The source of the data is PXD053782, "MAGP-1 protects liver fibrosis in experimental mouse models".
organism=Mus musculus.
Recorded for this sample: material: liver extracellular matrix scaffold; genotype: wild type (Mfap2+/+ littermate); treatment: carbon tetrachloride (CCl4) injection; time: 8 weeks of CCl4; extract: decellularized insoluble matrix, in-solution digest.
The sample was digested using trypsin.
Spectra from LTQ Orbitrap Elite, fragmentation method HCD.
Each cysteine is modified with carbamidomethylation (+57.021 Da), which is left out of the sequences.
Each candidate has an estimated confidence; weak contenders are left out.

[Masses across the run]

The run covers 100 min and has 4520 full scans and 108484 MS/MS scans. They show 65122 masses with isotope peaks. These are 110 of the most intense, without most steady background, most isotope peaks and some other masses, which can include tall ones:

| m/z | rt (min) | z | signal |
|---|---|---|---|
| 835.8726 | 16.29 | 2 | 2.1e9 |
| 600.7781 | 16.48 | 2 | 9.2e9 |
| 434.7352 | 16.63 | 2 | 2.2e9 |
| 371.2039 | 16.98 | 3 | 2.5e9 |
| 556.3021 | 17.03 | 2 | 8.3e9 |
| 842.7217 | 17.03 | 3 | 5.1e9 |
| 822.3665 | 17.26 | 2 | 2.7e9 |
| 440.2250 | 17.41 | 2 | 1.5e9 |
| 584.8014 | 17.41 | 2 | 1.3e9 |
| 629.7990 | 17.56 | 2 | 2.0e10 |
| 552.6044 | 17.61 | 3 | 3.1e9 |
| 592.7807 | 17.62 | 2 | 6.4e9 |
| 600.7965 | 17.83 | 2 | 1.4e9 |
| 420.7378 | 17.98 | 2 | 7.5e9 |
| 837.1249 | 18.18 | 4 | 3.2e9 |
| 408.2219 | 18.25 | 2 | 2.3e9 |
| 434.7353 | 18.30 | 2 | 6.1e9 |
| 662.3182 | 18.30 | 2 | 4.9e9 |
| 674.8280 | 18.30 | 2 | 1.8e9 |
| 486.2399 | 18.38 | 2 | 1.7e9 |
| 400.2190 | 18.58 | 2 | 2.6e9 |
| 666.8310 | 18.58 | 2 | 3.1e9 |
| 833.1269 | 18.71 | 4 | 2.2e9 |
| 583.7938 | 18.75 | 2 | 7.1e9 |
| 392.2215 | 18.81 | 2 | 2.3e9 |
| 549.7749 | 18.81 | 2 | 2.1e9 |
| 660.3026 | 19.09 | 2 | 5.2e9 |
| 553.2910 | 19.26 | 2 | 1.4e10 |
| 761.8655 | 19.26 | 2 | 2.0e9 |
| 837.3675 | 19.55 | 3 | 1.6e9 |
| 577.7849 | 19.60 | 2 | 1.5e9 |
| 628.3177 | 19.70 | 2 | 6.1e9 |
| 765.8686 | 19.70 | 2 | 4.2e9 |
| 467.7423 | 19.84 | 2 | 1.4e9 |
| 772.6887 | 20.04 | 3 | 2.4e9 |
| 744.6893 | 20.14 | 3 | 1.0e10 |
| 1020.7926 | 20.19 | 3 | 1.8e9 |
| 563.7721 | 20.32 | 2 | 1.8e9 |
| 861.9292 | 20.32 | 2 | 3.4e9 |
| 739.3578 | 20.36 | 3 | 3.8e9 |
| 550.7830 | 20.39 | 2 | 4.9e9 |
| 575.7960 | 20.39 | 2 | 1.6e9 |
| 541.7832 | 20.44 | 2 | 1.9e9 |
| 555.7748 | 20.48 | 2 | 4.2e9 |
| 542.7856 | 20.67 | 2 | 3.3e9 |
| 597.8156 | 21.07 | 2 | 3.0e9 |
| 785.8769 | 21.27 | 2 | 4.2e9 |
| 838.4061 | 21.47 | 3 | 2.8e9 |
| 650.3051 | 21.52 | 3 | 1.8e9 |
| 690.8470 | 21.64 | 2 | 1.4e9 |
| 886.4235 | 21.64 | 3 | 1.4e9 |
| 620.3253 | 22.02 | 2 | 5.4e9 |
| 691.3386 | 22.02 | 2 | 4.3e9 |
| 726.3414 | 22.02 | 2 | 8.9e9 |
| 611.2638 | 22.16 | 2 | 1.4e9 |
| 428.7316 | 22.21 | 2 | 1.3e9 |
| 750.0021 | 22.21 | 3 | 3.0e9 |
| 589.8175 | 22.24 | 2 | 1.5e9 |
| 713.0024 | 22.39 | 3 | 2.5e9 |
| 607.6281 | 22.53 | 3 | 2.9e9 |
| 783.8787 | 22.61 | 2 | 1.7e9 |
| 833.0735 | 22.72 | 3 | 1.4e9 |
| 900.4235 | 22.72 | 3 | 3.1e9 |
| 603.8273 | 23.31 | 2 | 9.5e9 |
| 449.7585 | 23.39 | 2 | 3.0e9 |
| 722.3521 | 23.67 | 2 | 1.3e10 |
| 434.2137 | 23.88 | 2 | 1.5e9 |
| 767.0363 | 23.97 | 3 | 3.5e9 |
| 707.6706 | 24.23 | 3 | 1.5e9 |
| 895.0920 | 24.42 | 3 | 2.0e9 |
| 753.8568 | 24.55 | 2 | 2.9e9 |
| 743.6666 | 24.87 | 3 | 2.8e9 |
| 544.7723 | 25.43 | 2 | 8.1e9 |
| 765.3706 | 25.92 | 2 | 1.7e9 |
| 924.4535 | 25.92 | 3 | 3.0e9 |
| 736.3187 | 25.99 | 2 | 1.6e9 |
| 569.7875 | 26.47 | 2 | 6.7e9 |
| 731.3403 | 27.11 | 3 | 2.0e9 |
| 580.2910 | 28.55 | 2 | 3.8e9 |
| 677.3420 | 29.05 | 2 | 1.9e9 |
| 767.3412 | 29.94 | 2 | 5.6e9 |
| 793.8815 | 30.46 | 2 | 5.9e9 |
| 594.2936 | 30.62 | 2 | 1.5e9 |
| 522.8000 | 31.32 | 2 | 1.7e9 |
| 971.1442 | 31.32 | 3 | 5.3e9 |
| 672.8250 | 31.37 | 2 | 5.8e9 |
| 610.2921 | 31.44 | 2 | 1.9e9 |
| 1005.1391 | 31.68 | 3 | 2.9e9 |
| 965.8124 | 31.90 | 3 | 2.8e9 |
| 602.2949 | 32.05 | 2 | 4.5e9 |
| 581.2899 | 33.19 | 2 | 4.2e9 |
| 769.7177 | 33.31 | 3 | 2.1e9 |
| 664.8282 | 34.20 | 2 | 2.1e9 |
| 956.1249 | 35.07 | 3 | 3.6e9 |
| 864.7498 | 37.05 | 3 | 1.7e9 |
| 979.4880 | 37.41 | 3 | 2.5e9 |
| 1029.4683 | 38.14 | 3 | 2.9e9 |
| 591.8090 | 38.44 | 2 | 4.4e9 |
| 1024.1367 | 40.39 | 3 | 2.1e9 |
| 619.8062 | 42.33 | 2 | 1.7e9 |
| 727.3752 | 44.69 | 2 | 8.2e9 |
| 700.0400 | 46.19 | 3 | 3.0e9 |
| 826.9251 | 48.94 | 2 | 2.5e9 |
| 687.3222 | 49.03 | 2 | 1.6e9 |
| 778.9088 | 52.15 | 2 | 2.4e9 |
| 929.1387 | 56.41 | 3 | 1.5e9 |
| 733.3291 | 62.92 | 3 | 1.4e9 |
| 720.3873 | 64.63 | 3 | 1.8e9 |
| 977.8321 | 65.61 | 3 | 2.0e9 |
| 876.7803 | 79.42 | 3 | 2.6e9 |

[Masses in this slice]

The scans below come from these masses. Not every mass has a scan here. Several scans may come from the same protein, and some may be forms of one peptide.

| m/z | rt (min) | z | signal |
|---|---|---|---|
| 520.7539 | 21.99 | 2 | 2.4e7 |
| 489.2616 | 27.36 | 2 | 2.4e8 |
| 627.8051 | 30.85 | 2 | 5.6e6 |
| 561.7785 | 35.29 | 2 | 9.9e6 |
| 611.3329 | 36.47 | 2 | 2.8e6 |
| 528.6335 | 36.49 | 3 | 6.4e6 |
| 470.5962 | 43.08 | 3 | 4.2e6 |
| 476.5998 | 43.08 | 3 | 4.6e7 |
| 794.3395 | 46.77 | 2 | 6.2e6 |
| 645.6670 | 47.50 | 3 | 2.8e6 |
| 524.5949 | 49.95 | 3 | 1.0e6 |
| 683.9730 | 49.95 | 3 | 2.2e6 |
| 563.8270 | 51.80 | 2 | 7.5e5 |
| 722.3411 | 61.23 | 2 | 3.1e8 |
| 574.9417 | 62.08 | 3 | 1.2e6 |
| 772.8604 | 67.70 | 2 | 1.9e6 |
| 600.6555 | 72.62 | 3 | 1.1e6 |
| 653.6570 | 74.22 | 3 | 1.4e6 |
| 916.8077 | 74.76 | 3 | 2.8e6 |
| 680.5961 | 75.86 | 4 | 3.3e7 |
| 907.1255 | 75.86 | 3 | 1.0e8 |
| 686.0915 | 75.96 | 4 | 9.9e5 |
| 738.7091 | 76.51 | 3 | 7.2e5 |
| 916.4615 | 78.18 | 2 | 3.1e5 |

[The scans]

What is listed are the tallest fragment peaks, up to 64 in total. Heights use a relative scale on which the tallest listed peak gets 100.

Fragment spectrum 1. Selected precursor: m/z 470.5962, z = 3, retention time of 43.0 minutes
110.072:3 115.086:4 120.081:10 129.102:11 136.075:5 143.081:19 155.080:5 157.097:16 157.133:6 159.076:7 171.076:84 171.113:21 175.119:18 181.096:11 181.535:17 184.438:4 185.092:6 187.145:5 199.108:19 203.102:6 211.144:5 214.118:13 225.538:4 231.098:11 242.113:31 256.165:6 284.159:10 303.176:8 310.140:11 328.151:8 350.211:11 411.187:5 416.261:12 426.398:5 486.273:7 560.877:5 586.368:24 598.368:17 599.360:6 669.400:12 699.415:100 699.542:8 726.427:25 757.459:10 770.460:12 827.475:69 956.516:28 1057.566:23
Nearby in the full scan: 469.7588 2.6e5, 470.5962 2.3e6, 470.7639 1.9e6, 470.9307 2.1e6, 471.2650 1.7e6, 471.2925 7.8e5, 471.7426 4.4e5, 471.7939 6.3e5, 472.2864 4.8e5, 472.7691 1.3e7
What each peak is:
mz,ion
175.119,y1 +R
598.368,y5
669.400,y6 +A
726.427,y7 +G
827.475,y8 +T
956.516,y9 +E
1057.566,y10 +T
157.097,b2 +VG
256.165,b3 +V
129.102,a2
310.140,int PTE-H2O
328.151,int PTE
Best match: VGVPTETGALT[Dehydrated]LNR (confidence 0.85)
Source protein: 3-ketoacyl-CoA thiolase, mitochondrial (Acaa2, Q8BWT1)

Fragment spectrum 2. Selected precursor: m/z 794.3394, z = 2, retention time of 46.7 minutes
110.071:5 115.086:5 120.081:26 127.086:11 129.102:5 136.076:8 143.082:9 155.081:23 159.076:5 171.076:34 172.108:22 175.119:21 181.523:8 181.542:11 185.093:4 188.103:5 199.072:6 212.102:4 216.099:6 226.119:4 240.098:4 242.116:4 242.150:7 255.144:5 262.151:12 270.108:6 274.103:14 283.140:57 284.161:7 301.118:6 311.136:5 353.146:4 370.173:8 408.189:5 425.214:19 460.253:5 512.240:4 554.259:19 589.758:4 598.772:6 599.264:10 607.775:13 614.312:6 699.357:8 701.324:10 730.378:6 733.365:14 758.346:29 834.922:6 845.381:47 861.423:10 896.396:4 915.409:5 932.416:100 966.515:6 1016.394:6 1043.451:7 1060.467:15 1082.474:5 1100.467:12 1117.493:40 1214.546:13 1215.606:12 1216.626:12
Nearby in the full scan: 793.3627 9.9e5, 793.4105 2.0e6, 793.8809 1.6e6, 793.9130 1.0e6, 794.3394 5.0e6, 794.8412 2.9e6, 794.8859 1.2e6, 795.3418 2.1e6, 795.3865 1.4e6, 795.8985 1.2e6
What each peak is:
mz,ion
175.119,y1 +R
262.151,y2 +S
425.214,y3 +Y
554.259,y4 +E
701.324,y5 +F
758.346,y6 +G
845.381,y7 +S
932.416,y8 +S
1060.467,y9 +Q
1117.493,y10 +G
1214.546,y11 +P
607.775,y11^2+
408.189,y3-NH3
1043.451,y9-NH3
1100.467,y10-NH3
598.772,y11-H2O^2+
599.264,y11-NH3^2+
199.072,a2
127.086,int PG-CO
155.081,int PG
188.103,int QS-CO
216.099,int QS
283.140,int PGQ
370.173,int PGQS
120.081,imm F
136.076,imm Y
Best match: [Gln->pyro-Glu]-QDFPGQSSGFEYSR (confidence 0.99)
Source protein: Cystathionine gamma-lyase (Cth, Q8VCN5)

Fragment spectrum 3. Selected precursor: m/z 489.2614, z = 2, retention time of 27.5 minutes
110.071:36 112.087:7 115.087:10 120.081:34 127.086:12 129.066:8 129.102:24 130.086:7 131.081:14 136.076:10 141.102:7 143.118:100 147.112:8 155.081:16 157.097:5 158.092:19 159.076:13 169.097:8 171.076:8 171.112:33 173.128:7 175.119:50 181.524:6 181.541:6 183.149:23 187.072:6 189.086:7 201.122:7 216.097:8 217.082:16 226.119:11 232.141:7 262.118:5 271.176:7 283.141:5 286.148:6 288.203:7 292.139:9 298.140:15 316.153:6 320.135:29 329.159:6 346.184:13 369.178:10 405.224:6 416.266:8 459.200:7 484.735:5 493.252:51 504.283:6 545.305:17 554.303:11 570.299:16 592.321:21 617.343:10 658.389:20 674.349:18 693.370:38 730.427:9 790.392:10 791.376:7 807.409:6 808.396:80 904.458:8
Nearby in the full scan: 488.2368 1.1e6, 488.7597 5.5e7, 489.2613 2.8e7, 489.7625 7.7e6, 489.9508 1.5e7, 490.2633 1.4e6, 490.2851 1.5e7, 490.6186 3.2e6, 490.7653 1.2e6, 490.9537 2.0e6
What each peak is:
mz,ion
175.119,y1 +R
288.203,y2 +L
416.266,y4 +GA
545.305,y5 +E
658.389,y6 +L
320.135,b3 +[Gln->pyro-Glu]-QAH
158.092,y1-NH3
271.176,y2-NH3
155.081,a2
292.139,a3
110.071,imm H
112.087,imm R-NH3
Best match: [Gln->pyro-Glu]-QAHLEGALR (confidence 0.99)
Source protein: Multimerin-1 (Mmrn1, B2RPV6)
Probable co-eluting peptide: AVDTVFNGR, 2+, precursor 489.75. Ions: b2 171.112, y2 232.141, y3 346.184, y4 493.252, y5 592.321, y6 693.370, y7 808.396

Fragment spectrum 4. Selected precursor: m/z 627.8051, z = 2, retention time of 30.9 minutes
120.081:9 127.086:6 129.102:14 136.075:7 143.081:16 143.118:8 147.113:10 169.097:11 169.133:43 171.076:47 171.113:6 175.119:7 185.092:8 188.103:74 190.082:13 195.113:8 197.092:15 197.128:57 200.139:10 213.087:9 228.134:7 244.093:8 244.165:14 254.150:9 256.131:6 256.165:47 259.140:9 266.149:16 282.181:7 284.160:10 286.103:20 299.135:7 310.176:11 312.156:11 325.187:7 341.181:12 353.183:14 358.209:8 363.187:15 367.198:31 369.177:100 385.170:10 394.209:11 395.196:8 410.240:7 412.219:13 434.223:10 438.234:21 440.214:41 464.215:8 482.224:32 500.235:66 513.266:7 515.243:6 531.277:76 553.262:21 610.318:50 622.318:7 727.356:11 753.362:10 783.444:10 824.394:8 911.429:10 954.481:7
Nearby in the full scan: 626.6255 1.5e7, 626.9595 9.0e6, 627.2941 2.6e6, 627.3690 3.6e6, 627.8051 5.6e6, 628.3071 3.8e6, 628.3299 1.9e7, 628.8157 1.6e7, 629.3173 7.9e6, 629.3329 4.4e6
What each peak is:
mz,ion
147.113,y1 +K
244.165,y2 +P
358.209,y3 +N
622.318,y5 +TY
753.362,y6 +M
824.394,y7 +A
911.429,y8 +S
129.102,y1-H2O
341.181,y3-NH3
213.087,b2-H2O
136.075,imm Y
Best match: ETLSAMTYNPK (confidence 0.90)
Source protein: Multimerin-1 (Mmrn1, B2RPV6)

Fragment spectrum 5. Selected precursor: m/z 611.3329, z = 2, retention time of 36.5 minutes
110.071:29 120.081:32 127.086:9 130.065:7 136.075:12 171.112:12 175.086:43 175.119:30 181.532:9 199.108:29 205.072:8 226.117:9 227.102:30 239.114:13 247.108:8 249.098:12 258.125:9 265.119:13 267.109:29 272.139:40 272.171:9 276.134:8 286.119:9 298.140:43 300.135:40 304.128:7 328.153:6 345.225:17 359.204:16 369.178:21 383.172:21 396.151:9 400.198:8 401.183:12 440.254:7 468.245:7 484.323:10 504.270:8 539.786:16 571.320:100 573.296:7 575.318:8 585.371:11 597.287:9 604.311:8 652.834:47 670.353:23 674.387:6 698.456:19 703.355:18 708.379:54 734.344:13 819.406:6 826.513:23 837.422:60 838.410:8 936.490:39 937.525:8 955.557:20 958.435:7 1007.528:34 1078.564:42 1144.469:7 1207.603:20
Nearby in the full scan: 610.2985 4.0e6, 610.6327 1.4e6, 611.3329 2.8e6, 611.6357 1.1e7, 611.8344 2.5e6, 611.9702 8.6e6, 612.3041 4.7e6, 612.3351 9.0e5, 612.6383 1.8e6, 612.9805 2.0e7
What each peak is:
mz,ion
175.119,y1 +R
484.323,y4 +PLV
585.371,y5 +T
698.456,y6 +L
826.513,y7 +Q
955.557,y8 +E
267.109,b2 +[Formyl]-TH
396.151,b3 +E
249.098,b2-H2O
239.114,a2
110.071,imm H
Best match: [Formyl]-THEQLTPLVR (confidence 0.80) / T[Formyl]HEQLTPLVR (confidence 0.05)
Positional isomers that this scan does not fully resolve.
Source protein: Apolipoprotein A-II (Apoa2, P09813)

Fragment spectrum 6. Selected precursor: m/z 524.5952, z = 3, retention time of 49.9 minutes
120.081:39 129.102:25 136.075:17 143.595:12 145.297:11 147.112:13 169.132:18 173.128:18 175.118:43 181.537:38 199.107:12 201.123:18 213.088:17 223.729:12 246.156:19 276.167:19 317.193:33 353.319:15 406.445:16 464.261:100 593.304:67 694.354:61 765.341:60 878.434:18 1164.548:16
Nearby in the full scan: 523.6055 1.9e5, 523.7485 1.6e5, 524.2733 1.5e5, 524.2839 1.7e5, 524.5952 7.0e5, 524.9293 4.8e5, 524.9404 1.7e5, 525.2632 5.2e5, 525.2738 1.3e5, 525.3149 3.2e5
What each peak is:
mz,ion
175.118,y1 +R
246.156,y2 +A
317.193,y3 +A
464.261,y4 +F
593.304,y5 +E
694.354,y6 +T
765.341,b7
1164.548,y11-NH3
120.081,imm F
Best match: KDFSATDLTEFAAR (confidence 0.99)
Source protein: 3-ketoacyl-CoA thiolase, mitochondrial (Acaa2, Q8BWT1)

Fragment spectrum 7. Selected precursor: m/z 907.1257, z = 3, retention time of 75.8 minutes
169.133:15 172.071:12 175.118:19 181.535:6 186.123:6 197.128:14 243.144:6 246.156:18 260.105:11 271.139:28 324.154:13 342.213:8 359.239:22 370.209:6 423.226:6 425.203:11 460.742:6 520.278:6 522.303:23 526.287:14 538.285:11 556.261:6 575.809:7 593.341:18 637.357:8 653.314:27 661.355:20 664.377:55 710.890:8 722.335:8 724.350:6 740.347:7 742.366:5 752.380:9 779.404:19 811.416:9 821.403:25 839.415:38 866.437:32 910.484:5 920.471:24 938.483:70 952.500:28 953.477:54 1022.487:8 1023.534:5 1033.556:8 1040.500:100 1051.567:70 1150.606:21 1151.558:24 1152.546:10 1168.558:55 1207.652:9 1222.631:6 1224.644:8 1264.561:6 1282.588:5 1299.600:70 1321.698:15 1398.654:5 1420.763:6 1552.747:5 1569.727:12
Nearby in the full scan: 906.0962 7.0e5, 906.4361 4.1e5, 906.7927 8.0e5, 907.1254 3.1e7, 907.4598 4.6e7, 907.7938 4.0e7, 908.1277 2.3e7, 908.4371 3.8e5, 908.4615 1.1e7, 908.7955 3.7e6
What each peak is:
mz,ion
175.118,y1 +R
246.156,y2 +A
359.239,y3 +L
522.303,y4 +Y
593.341,y5 +A
664.377,y6 +A
779.404,y7 +D
866.437,y8 +S
953.477,y9 +S
1040.500,y10 +S
1168.558,y11 +Q
1299.600,y12 +M
1398.654,y13 +V
1569.727,y15 +GN
197.128,b2 +VP
423.226,b4 +PE
637.357,b6 +TI
752.380,b7 +D
839.415,b8 +S
938.483,b9 +V
1051.567,b10 +I
1207.652,b12 +VG
1321.698,b13 +N
1420.763,b14 +V
342.213,y3-NH3
1022.487,y10-H2O
821.403,b8-H2O
920.471,b9-H2O
1033.556,b10-H2O
169.133,a2
811.416,a8
910.484,a9
172.071,int GN
260.105,int MQ
271.139,int VGN
324.154,int PPE
370.209,int VGNV
425.203,int PPET
538.285,int PPETI
556.261,int PETID
653.314,int PPETID
Best match: VPPETIDSVIVGNVMQSSSDAAYLAR (confidence 0.98)
Source protein: 3-ketoacyl-CoA thiolase, mitochondrial (Acaa2, Q8BWT1)

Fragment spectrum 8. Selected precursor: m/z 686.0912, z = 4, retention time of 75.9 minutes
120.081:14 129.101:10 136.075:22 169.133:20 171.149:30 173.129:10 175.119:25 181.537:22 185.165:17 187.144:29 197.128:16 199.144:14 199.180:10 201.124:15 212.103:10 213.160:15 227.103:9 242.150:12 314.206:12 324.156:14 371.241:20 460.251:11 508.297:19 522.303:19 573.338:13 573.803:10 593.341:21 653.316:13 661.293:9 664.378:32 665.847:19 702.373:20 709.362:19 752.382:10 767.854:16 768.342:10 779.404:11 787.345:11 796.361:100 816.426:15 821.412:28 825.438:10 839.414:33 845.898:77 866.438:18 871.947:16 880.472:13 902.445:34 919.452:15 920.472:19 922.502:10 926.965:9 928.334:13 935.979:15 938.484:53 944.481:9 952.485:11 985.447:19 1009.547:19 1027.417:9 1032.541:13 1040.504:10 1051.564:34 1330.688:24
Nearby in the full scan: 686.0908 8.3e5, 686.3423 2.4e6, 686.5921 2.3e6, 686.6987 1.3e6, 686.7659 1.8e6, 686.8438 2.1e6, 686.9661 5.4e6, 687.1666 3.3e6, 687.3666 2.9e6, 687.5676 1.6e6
What each peak is: none made
Best match: no reliable match

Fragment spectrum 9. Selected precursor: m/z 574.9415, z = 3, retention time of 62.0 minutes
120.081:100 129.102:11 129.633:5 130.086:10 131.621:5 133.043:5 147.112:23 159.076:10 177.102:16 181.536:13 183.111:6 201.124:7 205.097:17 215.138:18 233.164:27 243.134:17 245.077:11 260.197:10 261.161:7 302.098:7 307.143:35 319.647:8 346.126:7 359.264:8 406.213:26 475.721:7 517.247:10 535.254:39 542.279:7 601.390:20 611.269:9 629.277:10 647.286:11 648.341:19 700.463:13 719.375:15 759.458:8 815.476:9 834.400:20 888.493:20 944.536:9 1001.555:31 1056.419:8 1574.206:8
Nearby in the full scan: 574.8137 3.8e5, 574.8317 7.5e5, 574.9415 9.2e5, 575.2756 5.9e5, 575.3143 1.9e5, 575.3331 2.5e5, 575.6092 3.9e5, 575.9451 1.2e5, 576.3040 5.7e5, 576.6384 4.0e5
What each peak is:
mz,ion
147.112,y1 +K
307.143,y2 +C
406.213,y3 +V
535.254,y4 +E
648.341,y5 +I
719.375,y6 +A
834.400,y7 +D
647.286,b6
129.102,y1-H2O
130.086,y1-NH3
517.247,y4-H2O
629.277,b6-H2O
346.126,int DET
133.043,imm C(cam)
Best match: TSDETLLEDAIEVCK (confidence 0.99)
Source protein: Ubiquitin carboxyl-terminal hydrolase isozyme L3 (Uchl3, Q9JKB1)
Probable co-eluting peptide: FGEDVLEVIK, 2+, precursor 574.81. Ions: b2 205.097, y2 260.197, y3 359.264, y5 601.390, y6 700.463, y9 1001.555

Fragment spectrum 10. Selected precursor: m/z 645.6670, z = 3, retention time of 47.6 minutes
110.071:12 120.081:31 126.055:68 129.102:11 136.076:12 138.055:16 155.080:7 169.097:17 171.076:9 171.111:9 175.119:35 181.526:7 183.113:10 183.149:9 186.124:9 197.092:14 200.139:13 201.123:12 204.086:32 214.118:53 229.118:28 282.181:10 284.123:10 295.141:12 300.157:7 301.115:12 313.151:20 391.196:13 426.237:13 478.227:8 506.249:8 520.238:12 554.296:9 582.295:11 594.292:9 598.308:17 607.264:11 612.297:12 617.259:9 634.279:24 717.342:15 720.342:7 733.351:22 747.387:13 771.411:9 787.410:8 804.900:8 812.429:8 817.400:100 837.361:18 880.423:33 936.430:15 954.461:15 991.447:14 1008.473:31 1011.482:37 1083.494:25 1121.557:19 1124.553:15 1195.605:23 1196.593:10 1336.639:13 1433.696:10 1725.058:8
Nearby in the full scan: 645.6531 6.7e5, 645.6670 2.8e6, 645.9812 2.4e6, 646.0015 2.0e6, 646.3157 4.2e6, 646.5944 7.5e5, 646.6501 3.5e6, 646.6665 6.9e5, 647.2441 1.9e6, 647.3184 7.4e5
What each peak is:
mz,ion
175.119,y1 +R
607.264,y6
720.342,y7 +L
817.400,y8 +P
954.461,y9 +H
1011.482,y10 +G
506.249,y10^2+
1124.553,y11 +L
1195.605,y12 +A
598.308,y12^2+
747.387,y16^2+
804.900,y17^2+ +D
214.118,b2 +VN
197.092,b2-NH3
186.124,a2
301.115,int DGGA
426.237,int PLGAS
110.071,imm H
Best match: VNIDGGAIALGHPLGASGCR (confidence 0.99)
Source protein: Acetyl-CoA acetyltransferase, cytosolic (Acat2, Q8CAY6)

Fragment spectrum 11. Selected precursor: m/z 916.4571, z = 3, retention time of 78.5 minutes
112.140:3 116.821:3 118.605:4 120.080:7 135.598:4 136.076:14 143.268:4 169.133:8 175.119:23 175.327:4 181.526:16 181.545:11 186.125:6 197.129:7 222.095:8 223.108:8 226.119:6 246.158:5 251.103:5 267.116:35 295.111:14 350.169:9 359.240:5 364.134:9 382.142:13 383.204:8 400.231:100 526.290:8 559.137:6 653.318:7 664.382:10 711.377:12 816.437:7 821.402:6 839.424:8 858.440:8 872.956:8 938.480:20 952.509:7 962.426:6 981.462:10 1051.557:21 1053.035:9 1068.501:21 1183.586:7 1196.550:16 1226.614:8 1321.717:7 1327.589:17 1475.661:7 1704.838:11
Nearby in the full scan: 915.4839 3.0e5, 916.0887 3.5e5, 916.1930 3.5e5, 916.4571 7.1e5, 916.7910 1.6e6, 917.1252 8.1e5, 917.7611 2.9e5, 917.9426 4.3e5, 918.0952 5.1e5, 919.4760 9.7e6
What each peak is:
mz,ion
175.119,y1 +R
246.158,y2 +A
359.240,y3 +L
664.382,y6 +AAY
981.462,y9 +S[Formyl]SD
1068.501,y10 +S
1196.550,y11 +Q
1327.589,y12 +M
197.129,b2 +VP
839.424,b8
938.480,b9 +V
1051.557,b10 +I
1321.717,b13 +VGN
821.402,b8-H2O
169.133,a2
653.318,int PPETID
136.076,imm Y
Best match: VPPETIDSVIVGNVMQSS[Formyl]SDAAYLAR (confidence 0.45) / VPPETIDSVIVGNVMQSSS[Formyl]DAAYLAR (confidence 0.45)
Positional isomers that this scan does not fully resolve.
Source protein: 3-ketoacyl-CoA thiolase, mitochondrial (Acaa2, Q8BWT1)

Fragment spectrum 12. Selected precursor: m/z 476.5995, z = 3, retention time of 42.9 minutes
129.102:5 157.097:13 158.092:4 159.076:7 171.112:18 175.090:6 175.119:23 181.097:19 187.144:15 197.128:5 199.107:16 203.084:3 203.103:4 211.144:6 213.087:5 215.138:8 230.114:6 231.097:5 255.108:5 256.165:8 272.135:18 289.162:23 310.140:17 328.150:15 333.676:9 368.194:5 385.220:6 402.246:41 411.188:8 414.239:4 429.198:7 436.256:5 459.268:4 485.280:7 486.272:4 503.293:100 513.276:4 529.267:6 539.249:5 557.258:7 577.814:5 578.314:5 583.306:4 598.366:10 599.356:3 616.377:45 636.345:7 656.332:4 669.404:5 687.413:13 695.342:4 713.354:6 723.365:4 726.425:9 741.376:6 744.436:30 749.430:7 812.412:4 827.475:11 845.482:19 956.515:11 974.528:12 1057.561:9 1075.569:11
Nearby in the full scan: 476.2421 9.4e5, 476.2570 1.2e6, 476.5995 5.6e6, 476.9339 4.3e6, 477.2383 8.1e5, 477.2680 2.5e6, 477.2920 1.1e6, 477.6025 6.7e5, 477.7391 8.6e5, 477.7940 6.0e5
Relative to scan 1, the neutral mass is about 18.01 Da heavier. Recurring here: scan 1's b2, b3 and y1. Moved by the same mass: that scan's y5 to 616.377, y6 to 687.413, y7 to 744.436, y8 to 845.482, y9 to 974.528.
What each peak is:
mz,ion
175.119,y1 +R
289.162,y2 +N
402.246,y3 +L
503.293,y4 +T
616.377,y5 +L
687.413,y6 +A
744.436,y7 +G
845.482,y8 +T
974.528,y9 +E
1075.569,y10 +T
636.345,y12^2+ +VP
157.097,b2 +VG
256.165,b3 +V
583.306,b6 +PTE
741.376,b8 +TG
812.412,b9 +A
158.092,y1-NH3
272.135,y2-NH3
385.220,y3-NH3
485.280,y4-H2O
598.366,y5-H2O
599.356,y5-NH3
669.404,y6-H2O
726.425,y7-H2O
827.475,y8-H2O
414.239,y8-H2O^2+
956.515,y9-H2O
1057.561,y10-H2O
577.814,y11-H2O^2+
436.256,b5-H2O
723.365,b8-H2O
129.102,a2
159.076,int TG
171.112,int PT-CO
181.097,int PT-H2O
187.144,int LT-CO
197.128,int VP
199.107,int PT
203.103,int TE-CO
213.087,int TE-H2O
215.138,int LT
230.114,int TGA
231.097,int TE
310.140,int PTE-H2O
328.150,int PTE
429.198,int PTET
557.258,int PTETGA
578.314,y11-H2O^2+ iso1
Best match: VGVPTETGALTLNR (confidence 0.99)
Source protein: 3-ketoacyl-CoA thiolase, mitochondrial (Acaa2, Q8BWT1)

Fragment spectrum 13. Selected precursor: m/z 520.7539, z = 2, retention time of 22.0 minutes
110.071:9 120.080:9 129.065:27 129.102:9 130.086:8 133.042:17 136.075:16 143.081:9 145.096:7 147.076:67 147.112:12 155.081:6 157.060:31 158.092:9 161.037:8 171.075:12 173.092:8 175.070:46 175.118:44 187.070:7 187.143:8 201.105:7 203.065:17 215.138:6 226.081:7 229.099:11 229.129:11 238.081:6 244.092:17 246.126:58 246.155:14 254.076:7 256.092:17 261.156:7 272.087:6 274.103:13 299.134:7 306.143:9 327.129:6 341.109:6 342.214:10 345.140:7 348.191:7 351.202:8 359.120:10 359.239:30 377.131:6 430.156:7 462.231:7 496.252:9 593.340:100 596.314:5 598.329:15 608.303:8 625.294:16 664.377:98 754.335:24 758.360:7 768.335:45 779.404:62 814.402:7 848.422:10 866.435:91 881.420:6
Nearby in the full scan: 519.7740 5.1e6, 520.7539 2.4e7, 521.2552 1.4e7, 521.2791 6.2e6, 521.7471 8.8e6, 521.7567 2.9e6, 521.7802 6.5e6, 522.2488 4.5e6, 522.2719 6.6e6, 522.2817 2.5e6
Against scan 7, this peptide measures about 1678.86 Da lighter. Recurring here: that scan's y1, y2, y3, y5, y6, y7 and y8.
What each peak is:
mz,ion
175.118,y1 +R
246.155,y2 +A
359.239,y3 +L
593.340,y5 +AY
664.377,y6 +A
779.404,y7 +D
866.435,y8 +S
175.070,b2 +SS
377.131,b4 +SD
158.092,y1-NH3
229.129,y2-NH3
342.214,y3-NH3
848.422,y8-H2O
157.060,b2-H2O
244.092,b3-H2O
359.120,b4-H2O
430.156,b5-H2O
147.076,a2
143.081,int AA
187.070,int DA
203.065,int SD
256.092,int SDA-H2O
274.103,int SDA
306.143,int AAY
345.140,int SDAA
348.191,int AYL
136.075,imm Y
Best match: SSSDAAYLAR (confidence 0.99)
Source protein: 3-ketoacyl-CoA thiolase, mitochondrial (Acaa2, Q8BWT1)

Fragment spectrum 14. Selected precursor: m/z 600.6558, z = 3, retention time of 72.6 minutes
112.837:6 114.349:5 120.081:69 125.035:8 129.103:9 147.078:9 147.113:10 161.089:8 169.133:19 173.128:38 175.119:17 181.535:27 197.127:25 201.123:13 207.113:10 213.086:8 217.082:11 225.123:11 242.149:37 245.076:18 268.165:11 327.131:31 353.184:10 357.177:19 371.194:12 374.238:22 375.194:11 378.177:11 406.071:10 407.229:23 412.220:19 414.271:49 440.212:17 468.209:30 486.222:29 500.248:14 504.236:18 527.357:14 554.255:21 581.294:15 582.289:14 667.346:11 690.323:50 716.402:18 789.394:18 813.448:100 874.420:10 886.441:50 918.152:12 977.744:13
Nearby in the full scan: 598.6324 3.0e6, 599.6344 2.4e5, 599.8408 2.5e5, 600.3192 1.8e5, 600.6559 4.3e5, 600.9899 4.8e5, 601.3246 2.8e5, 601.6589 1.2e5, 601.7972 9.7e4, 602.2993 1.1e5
What each peak is:
mz,ion
147.113,y1 +K
374.238,y3 +NI
716.402,y6 +DNI
813.448,y7 +P
407.229,y7^2+
245.076,b2 +ED
486.222,b4 +IQ
874.420,b7 +IQF
129.103,y1-H2O
468.209,b4-H2O
581.294,b5-H2O
217.082,a2
327.131,int PDN
357.177,int DIQ
440.212,int LPDN
554.255,int PDNIN
667.346,int PDNINI
120.081,imm F
Best match: EDIQIQFLPDNINIK (confidence 0.99)
Source protein: NudC domain-containing protein 1 (Nudcd1, Q6PIP5)

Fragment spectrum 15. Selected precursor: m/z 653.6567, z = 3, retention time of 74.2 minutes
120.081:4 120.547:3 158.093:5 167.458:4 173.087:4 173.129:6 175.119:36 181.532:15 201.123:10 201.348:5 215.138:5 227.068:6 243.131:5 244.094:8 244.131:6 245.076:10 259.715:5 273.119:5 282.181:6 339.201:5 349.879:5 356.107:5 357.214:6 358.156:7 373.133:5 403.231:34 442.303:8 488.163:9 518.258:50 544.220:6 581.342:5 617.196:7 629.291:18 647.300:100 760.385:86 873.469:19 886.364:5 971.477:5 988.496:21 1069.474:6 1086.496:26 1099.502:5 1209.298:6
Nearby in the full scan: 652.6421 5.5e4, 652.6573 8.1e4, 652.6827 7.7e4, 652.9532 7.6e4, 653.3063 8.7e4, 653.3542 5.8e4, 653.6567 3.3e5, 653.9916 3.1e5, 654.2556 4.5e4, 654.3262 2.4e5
What each peak is:
mz,ion
175.119,y1 +R
403.231,y3 +LD
518.258,y4 +D
647.300,y5 +E
760.385,y6 +L
873.469,y7 +L
988.496,y8 +D
201.123,b2 +LS
357.214,b4 +VG
971.477,b9
1086.496,b10 +D
158.093,y1-NH3
273.119,y2-NH3
629.291,y5-H2O
282.181,b3-H2O
339.201,b4-H2O
1069.474,b10-NH3
173.129,a2
227.068,int ED-H2O
244.094,int QD
244.131,int SVG
245.076,int ED
373.133,int DEQ
488.163,int DEQD
Best match: LSVGLEDEQDLLEDLDR (confidence 0.99)
Source protein: Cystathionine gamma-lyase (Cth, Q8VCN5)

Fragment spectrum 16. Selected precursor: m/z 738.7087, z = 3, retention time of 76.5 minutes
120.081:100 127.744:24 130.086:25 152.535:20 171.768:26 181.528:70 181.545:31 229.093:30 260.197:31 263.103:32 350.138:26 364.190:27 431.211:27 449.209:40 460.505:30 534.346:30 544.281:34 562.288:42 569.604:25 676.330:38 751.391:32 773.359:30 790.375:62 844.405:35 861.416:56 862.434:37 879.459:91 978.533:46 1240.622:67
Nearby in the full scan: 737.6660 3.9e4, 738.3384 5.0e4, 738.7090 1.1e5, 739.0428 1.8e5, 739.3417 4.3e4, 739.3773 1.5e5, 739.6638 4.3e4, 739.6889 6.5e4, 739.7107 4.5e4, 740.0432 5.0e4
What each peak is:
mz,ion
260.197,y2 +LK
751.391,y6
879.459,y7 +Q
978.533,y8 +V
1240.622,y10 +DF
350.138,b3 +TM[Oxidation]T
449.209,b4 +V
562.288,b5 +I
676.330,b6 +N
790.375,b7 +N
861.416,b8 +A
130.086,y1-NH3
862.434,y7-NH3
544.281,b5-H2O
773.359,b7-NH3
229.093,int NN
263.103,int DF
120.081,imm F
Best match: TM[Oxidation]TVINNAIDFVQDNYVLK (confidence 0.99)
Source protein: Multimerin-1 (Mmrn1, B2RPV6)

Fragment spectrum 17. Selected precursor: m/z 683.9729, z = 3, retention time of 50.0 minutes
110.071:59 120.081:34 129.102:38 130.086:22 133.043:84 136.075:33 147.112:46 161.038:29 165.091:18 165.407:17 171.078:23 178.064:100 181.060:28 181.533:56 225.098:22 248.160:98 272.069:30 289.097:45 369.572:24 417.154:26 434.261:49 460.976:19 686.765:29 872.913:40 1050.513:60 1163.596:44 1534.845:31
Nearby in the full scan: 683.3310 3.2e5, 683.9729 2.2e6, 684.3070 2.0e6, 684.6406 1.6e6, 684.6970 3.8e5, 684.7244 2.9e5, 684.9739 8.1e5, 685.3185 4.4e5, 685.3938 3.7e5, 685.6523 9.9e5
What each peak is:
mz,ion
147.112,y1 +K
248.160,y2 +T
434.261,y4 +SV
1050.513,y9
1163.596,y10 +L
289.097,b2 +CQ
417.154,b3 +Q
686.765,b11^2+
129.102,y1-H2O
130.086,y1-NH3
272.069,b2-NH3
133.043,a1
225.098,int SH
110.071,imm H
Best match: CQQN[Deamidated]MSHLEENMLSVTK (confidence 0.85)
Source protein: Multimerin-1 (Mmrn1, B2RPV6)

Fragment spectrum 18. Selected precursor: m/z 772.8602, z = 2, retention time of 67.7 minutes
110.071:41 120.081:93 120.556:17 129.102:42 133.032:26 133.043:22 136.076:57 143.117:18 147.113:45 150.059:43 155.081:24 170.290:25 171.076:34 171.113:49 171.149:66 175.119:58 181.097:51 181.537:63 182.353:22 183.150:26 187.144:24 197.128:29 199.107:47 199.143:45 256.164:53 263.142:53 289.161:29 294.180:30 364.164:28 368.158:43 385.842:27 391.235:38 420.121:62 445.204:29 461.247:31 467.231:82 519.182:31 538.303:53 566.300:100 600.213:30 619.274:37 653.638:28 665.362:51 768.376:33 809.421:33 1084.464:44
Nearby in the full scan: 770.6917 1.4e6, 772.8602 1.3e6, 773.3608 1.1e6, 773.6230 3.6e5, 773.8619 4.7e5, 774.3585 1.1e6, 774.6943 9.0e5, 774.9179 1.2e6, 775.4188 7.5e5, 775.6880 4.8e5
What each peak is:
mz,ion
150.059,y1 +M
263.142,y2 +I
461.247,y4 +PT
199.143,b2 +VV
256.164,b3 +G
566.300,b5 +YF
665.362,b6 +V
809.421,b8 +SG
1084.464,b10 +CD
171.149,a2
538.303,a5
368.158,int GYF
420.121,int SGCD
467.231,int VGYF
120.081,imm F
133.043,imm C(cam)
136.076,imm Y
Best match: VVGYFVSGCDPTIM (confidence 0.99)
Source protein: 3-ketoacyl-CoA thiolase, mitochondrial (Acaa2, Q8BWT1)

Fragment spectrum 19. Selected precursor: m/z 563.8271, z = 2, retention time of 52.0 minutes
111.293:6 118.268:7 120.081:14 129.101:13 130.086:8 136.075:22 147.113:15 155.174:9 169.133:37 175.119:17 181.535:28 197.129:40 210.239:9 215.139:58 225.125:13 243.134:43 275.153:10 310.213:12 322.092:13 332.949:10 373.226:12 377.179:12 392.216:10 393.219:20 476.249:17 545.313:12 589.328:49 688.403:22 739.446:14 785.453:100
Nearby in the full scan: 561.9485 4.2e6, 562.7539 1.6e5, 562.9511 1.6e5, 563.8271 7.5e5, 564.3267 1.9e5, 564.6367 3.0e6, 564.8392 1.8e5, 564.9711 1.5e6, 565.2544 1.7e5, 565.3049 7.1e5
What each peak is:
mz,ion
175.119,y1 +R
377.179,y3 +S[Formyl]S
476.249,y4 +V
589.328,y5 +L
688.403,y6 +V
785.453,y7 +P
243.134,b2 +EI
225.125,b2-H2O
215.139,a2
169.133,int VP-CO
197.129,int VP
310.213,int IVP
Best match: EIVPVLVS[Formyl]SR (confidence 0.45) / EIVPVLVSS[Formyl]R (confidence 0.45)
Positional isomers that this scan does not fully resolve.
Source protein: Acetyl-CoA acetyltransferase, cytosolic (Acat2, Q8CAY6)

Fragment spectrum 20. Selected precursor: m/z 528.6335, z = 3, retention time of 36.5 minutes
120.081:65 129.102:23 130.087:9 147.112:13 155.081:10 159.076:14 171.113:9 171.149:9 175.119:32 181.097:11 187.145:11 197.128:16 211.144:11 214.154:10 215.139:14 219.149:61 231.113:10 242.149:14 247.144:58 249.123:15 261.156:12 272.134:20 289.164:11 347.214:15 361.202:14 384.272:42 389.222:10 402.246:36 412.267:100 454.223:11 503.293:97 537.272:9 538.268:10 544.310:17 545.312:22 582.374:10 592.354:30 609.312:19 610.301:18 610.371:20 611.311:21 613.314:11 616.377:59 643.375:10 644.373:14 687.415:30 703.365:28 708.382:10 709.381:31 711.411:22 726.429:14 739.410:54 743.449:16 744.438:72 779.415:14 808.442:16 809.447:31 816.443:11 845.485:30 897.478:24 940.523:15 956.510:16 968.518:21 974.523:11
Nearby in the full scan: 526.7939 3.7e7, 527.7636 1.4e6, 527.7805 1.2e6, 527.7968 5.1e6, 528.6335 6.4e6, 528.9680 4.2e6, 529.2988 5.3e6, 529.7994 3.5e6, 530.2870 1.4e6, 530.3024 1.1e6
Relative to scan 12, this peptide measures about 156.10 Da heavier. Recurring here: that scan's y2, y3, y4, y5, y6, y7, y8 and y9. Shifted by that mass: that scan's b3 to 412.267 (b4 here), b6 to 739.410 (b7 here), b8 to 897.478 (b9 here), b9 to 968.518 (b10 here).
What each peak is:
mz,ion
175.119,y1 +R
289.164,y2 +N
402.246,y3 +L
503.293,y4 +T
616.377,y5 +L
687.415,y6 +A
744.438,y7 +G
845.485,y8 +T
974.523,y9 +E
412.267,b4
610.371,b6 +PT
739.410,b7 +E
897.478,b9 +TG
968.518,b10 +A
272.134,y2-NH3
726.429,y7-H2O
956.510,y9-H2O
120.081,b2-NH3^2+
592.354,b6-H2O
361.202,b7-H2O^2+
384.272,a4
582.374,a6
711.411,a7
940.523,a10
159.076,int TG
187.145,int LT-CO
197.128,int VP
215.139,int LT
242.149,int GAL
Best match: RVGVPTETGALTLNR (confidence 0.99)
Source protein: 3-ketoacyl-CoA thiolase, mitochondrial (Acaa2, Q8BWT1)

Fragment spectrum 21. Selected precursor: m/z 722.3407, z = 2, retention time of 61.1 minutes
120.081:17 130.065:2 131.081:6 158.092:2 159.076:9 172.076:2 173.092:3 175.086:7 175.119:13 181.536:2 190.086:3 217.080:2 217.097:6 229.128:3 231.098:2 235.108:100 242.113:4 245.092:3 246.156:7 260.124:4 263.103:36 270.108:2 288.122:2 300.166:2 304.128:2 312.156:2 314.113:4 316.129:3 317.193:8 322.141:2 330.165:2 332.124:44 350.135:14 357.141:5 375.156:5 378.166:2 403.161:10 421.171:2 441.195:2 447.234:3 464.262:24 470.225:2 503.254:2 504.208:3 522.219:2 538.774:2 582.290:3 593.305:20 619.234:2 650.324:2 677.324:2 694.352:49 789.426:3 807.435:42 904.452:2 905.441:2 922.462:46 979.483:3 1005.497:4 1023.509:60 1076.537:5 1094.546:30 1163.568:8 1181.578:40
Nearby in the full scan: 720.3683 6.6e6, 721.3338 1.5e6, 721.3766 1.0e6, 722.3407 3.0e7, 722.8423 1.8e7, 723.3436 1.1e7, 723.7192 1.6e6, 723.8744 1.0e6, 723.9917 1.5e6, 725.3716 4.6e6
Relative to scan 6, this peptide measures about 128.10 Da lighter. The peaks in common include that scan's y1, y2, y3, y4, y5 and y6.
What each peak is:
mz,ion
175.119,y1 +R
246.156,y2 +A
317.193,y3 +A
464.262,y4 +F
593.305,y5 +E
694.352,y6 +T
807.435,y7 +L
922.462,y8 +D
1023.509,y9 +T
1094.546,y10 +A
1181.578,y11 +S
263.103,b2 +DF
350.135,b3 +S
421.171,b4 +A
522.219,b5 +T
158.092,y1-NH3
229.128,y2-NH3
300.166,y3-NH3
447.234,y4-NH3
677.324,y6-NH3
789.426,y7-H2O
904.452,y8-H2O
905.441,y8-NH3
1005.497,y9-H2O
503.254,y9-H2O^2+
1076.537,y10-H2O
538.774,y10-H2O^2+
1163.568,y11-H2O
582.290,y11-H2O^2+
245.092,b2-H2O
332.124,b3-H2O
403.161,b4-H2O
504.208,b5-H2O
619.234,b6-H2O
235.108,a2
322.141,a3
131.081,int SA-CO
159.076,int SA
173.092,int AT
217.080,int TD
231.098,int TE
242.113,int SAT-H2O
260.124,int SAT
312.156,int TDL-H2O
330.165,int TDL
378.166,int TEF
120.081,imm F
Best match: DFSATDLTEFAAR (confidence 0.99)
Source protein: 3-ketoacyl-CoA thiolase, mitochondrial (Acaa2, Q8BWT1)

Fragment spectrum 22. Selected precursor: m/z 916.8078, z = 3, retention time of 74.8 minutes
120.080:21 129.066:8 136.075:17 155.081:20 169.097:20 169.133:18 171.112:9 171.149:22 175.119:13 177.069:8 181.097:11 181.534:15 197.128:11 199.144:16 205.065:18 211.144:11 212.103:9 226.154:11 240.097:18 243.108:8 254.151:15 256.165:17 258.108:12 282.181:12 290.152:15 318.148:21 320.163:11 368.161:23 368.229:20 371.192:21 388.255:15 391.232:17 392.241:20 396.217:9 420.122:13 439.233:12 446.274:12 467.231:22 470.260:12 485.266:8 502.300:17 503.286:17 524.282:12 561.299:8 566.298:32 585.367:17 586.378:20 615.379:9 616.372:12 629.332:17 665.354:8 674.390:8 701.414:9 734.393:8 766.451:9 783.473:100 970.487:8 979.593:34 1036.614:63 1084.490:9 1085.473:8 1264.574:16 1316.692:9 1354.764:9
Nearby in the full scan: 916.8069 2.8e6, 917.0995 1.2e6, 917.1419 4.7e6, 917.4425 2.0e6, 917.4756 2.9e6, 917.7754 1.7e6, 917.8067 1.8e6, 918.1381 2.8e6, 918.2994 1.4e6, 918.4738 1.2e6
Against scan 18, this peptide measures about 1203.70 Da heavier. Recurring here: that scan's b2, b3 and b5.
What each peak is:
mz,ion
388.255,y4
502.300,y5 +N
615.379,y6 +I
783.473,y8 +PA
392.241,y8^2+
979.593,y10 +PV
1036.614,y11 +G
199.144,b2 +VV
256.165,b3 +G
566.298,b5 +YF
766.451,y8-NH3
734.393,b7-H2O
1264.574,b12-H2O
171.149,a2
129.066,int GA
155.081,int GP
169.097,int PA
169.133,int PV-CO
171.112,int GI
177.069,int M[Oxidation]G-CO
197.128,int PV
205.065,int M[Oxidation]G
243.108,int NGA
254.151,int GPV
282.181,int PAI
318.148,int IM[Oxidation]G
320.163,int VGY
368.161,int GYF
467.231,int VGYF
524.282,int PAINGA
629.332,int PTIM[Oxidation]GI
120.080,imm F
136.075,imm Y
Best match: VVGYFVSGCDPTIM[Oxidation]GIGPVPAINGALK (confidence 0.90)
Source protein: 3-ketoacyl-CoA thiolase, mitochondrial (Acaa2, Q8BWT1)

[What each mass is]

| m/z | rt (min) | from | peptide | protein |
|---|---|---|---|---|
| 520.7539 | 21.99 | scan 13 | SSSDAAYLAR | Acaa2 |
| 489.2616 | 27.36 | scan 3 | [Gln->pyro-Glu]-QAHLEGALR | Mmrn1 |
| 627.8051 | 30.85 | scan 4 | ETLSAMTYNPK | Mmrn1 |
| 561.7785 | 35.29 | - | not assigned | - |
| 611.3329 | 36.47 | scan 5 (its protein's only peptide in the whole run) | [Formyl]-THEQLTPLVR (site uncertain) | Apoa2 (rests on one peptide) |
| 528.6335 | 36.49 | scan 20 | RVGVPTETGALTLNR | Acaa2 |
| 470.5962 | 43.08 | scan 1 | VGVPTETGALT[Dehydrated]LNR | Acaa2 |
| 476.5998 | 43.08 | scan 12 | VGVPTETGALTLNR | Acaa2 |
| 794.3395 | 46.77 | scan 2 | [Gln->pyro-Glu]-QDFPGQSSGFEYSR | Cth |
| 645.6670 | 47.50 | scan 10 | VNIDGGAIALGHPLGASGCR | Acat2 |
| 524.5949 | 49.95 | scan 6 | KDFSATDLTEFAAR | Acaa2 |
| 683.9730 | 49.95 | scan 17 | CQQN[Deamidated]MSHLEENMLSVTK | Mmrn1 |
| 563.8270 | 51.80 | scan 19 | EIVPVLVS[Formyl]SR (site uncertain) | Acat2 |
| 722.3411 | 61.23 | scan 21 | DFSATDLTEFAAR | Acaa2 |
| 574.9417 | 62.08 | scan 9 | TSDETLLEDAIEVCK | Uchl3 |
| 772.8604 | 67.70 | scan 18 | VVGYFVSGCDPTIM | Acaa2 |
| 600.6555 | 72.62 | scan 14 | EDIQIQFLPDNINIK | Nudcd1 |
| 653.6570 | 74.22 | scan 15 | LSVGLEDEQDLLEDLDR | Cth |
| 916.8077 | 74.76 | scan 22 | VVGYFVSGCDPTIM[Oxidation]GIGPVPAINGALK | Acaa2 |
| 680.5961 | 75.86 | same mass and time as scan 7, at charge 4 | VPPETIDSVIVGNVMQSSSDAAYLAR | Acaa2 |
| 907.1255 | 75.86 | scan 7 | VPPETIDSVIVGNVMQSSSDAAYLAR | Acaa2 |
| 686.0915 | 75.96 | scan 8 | not assigned | - |
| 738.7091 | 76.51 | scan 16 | TM[Oxidation]TVINNAIDFVQDNYVLK | Mmrn1 |
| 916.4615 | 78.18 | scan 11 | VPPETIDSVIVGNVMQSS[Formyl]SDAAYLAR (site uncertain) | Acaa2 |

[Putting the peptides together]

- Scans 1, 6, 7, 11, 12, 13, 18, 20, 21 and 22: 8 peptides of 3-ketoacyl-CoA thiolase, mitochondrial (Acaa2, Q8BWT1). These scans cover residues 25-38, 46-71, 76-90 and 279-305 of its 397 residues.
- Scans 2 and 15: 2 peptides of Cystathionine gamma-lyase (Cth, Q8VCN5). These scans cover residues 48-61 and 375-391 of its 398 residues.
- Scans 3, 4, 16 and 17: 4 peptides of Multimerin-1 (Mmrn1, B2RPV6). These scans cover residues 469-477, 714-743 and 819-835 of its 1210 residues.
- Scans 10 and 19: 2 peptides of Acetyl-CoA acetyltransferase, cytosolic (Acat2, Q8CAY6). These scans cover residues 201-210 and 342-361 of its 397 residues.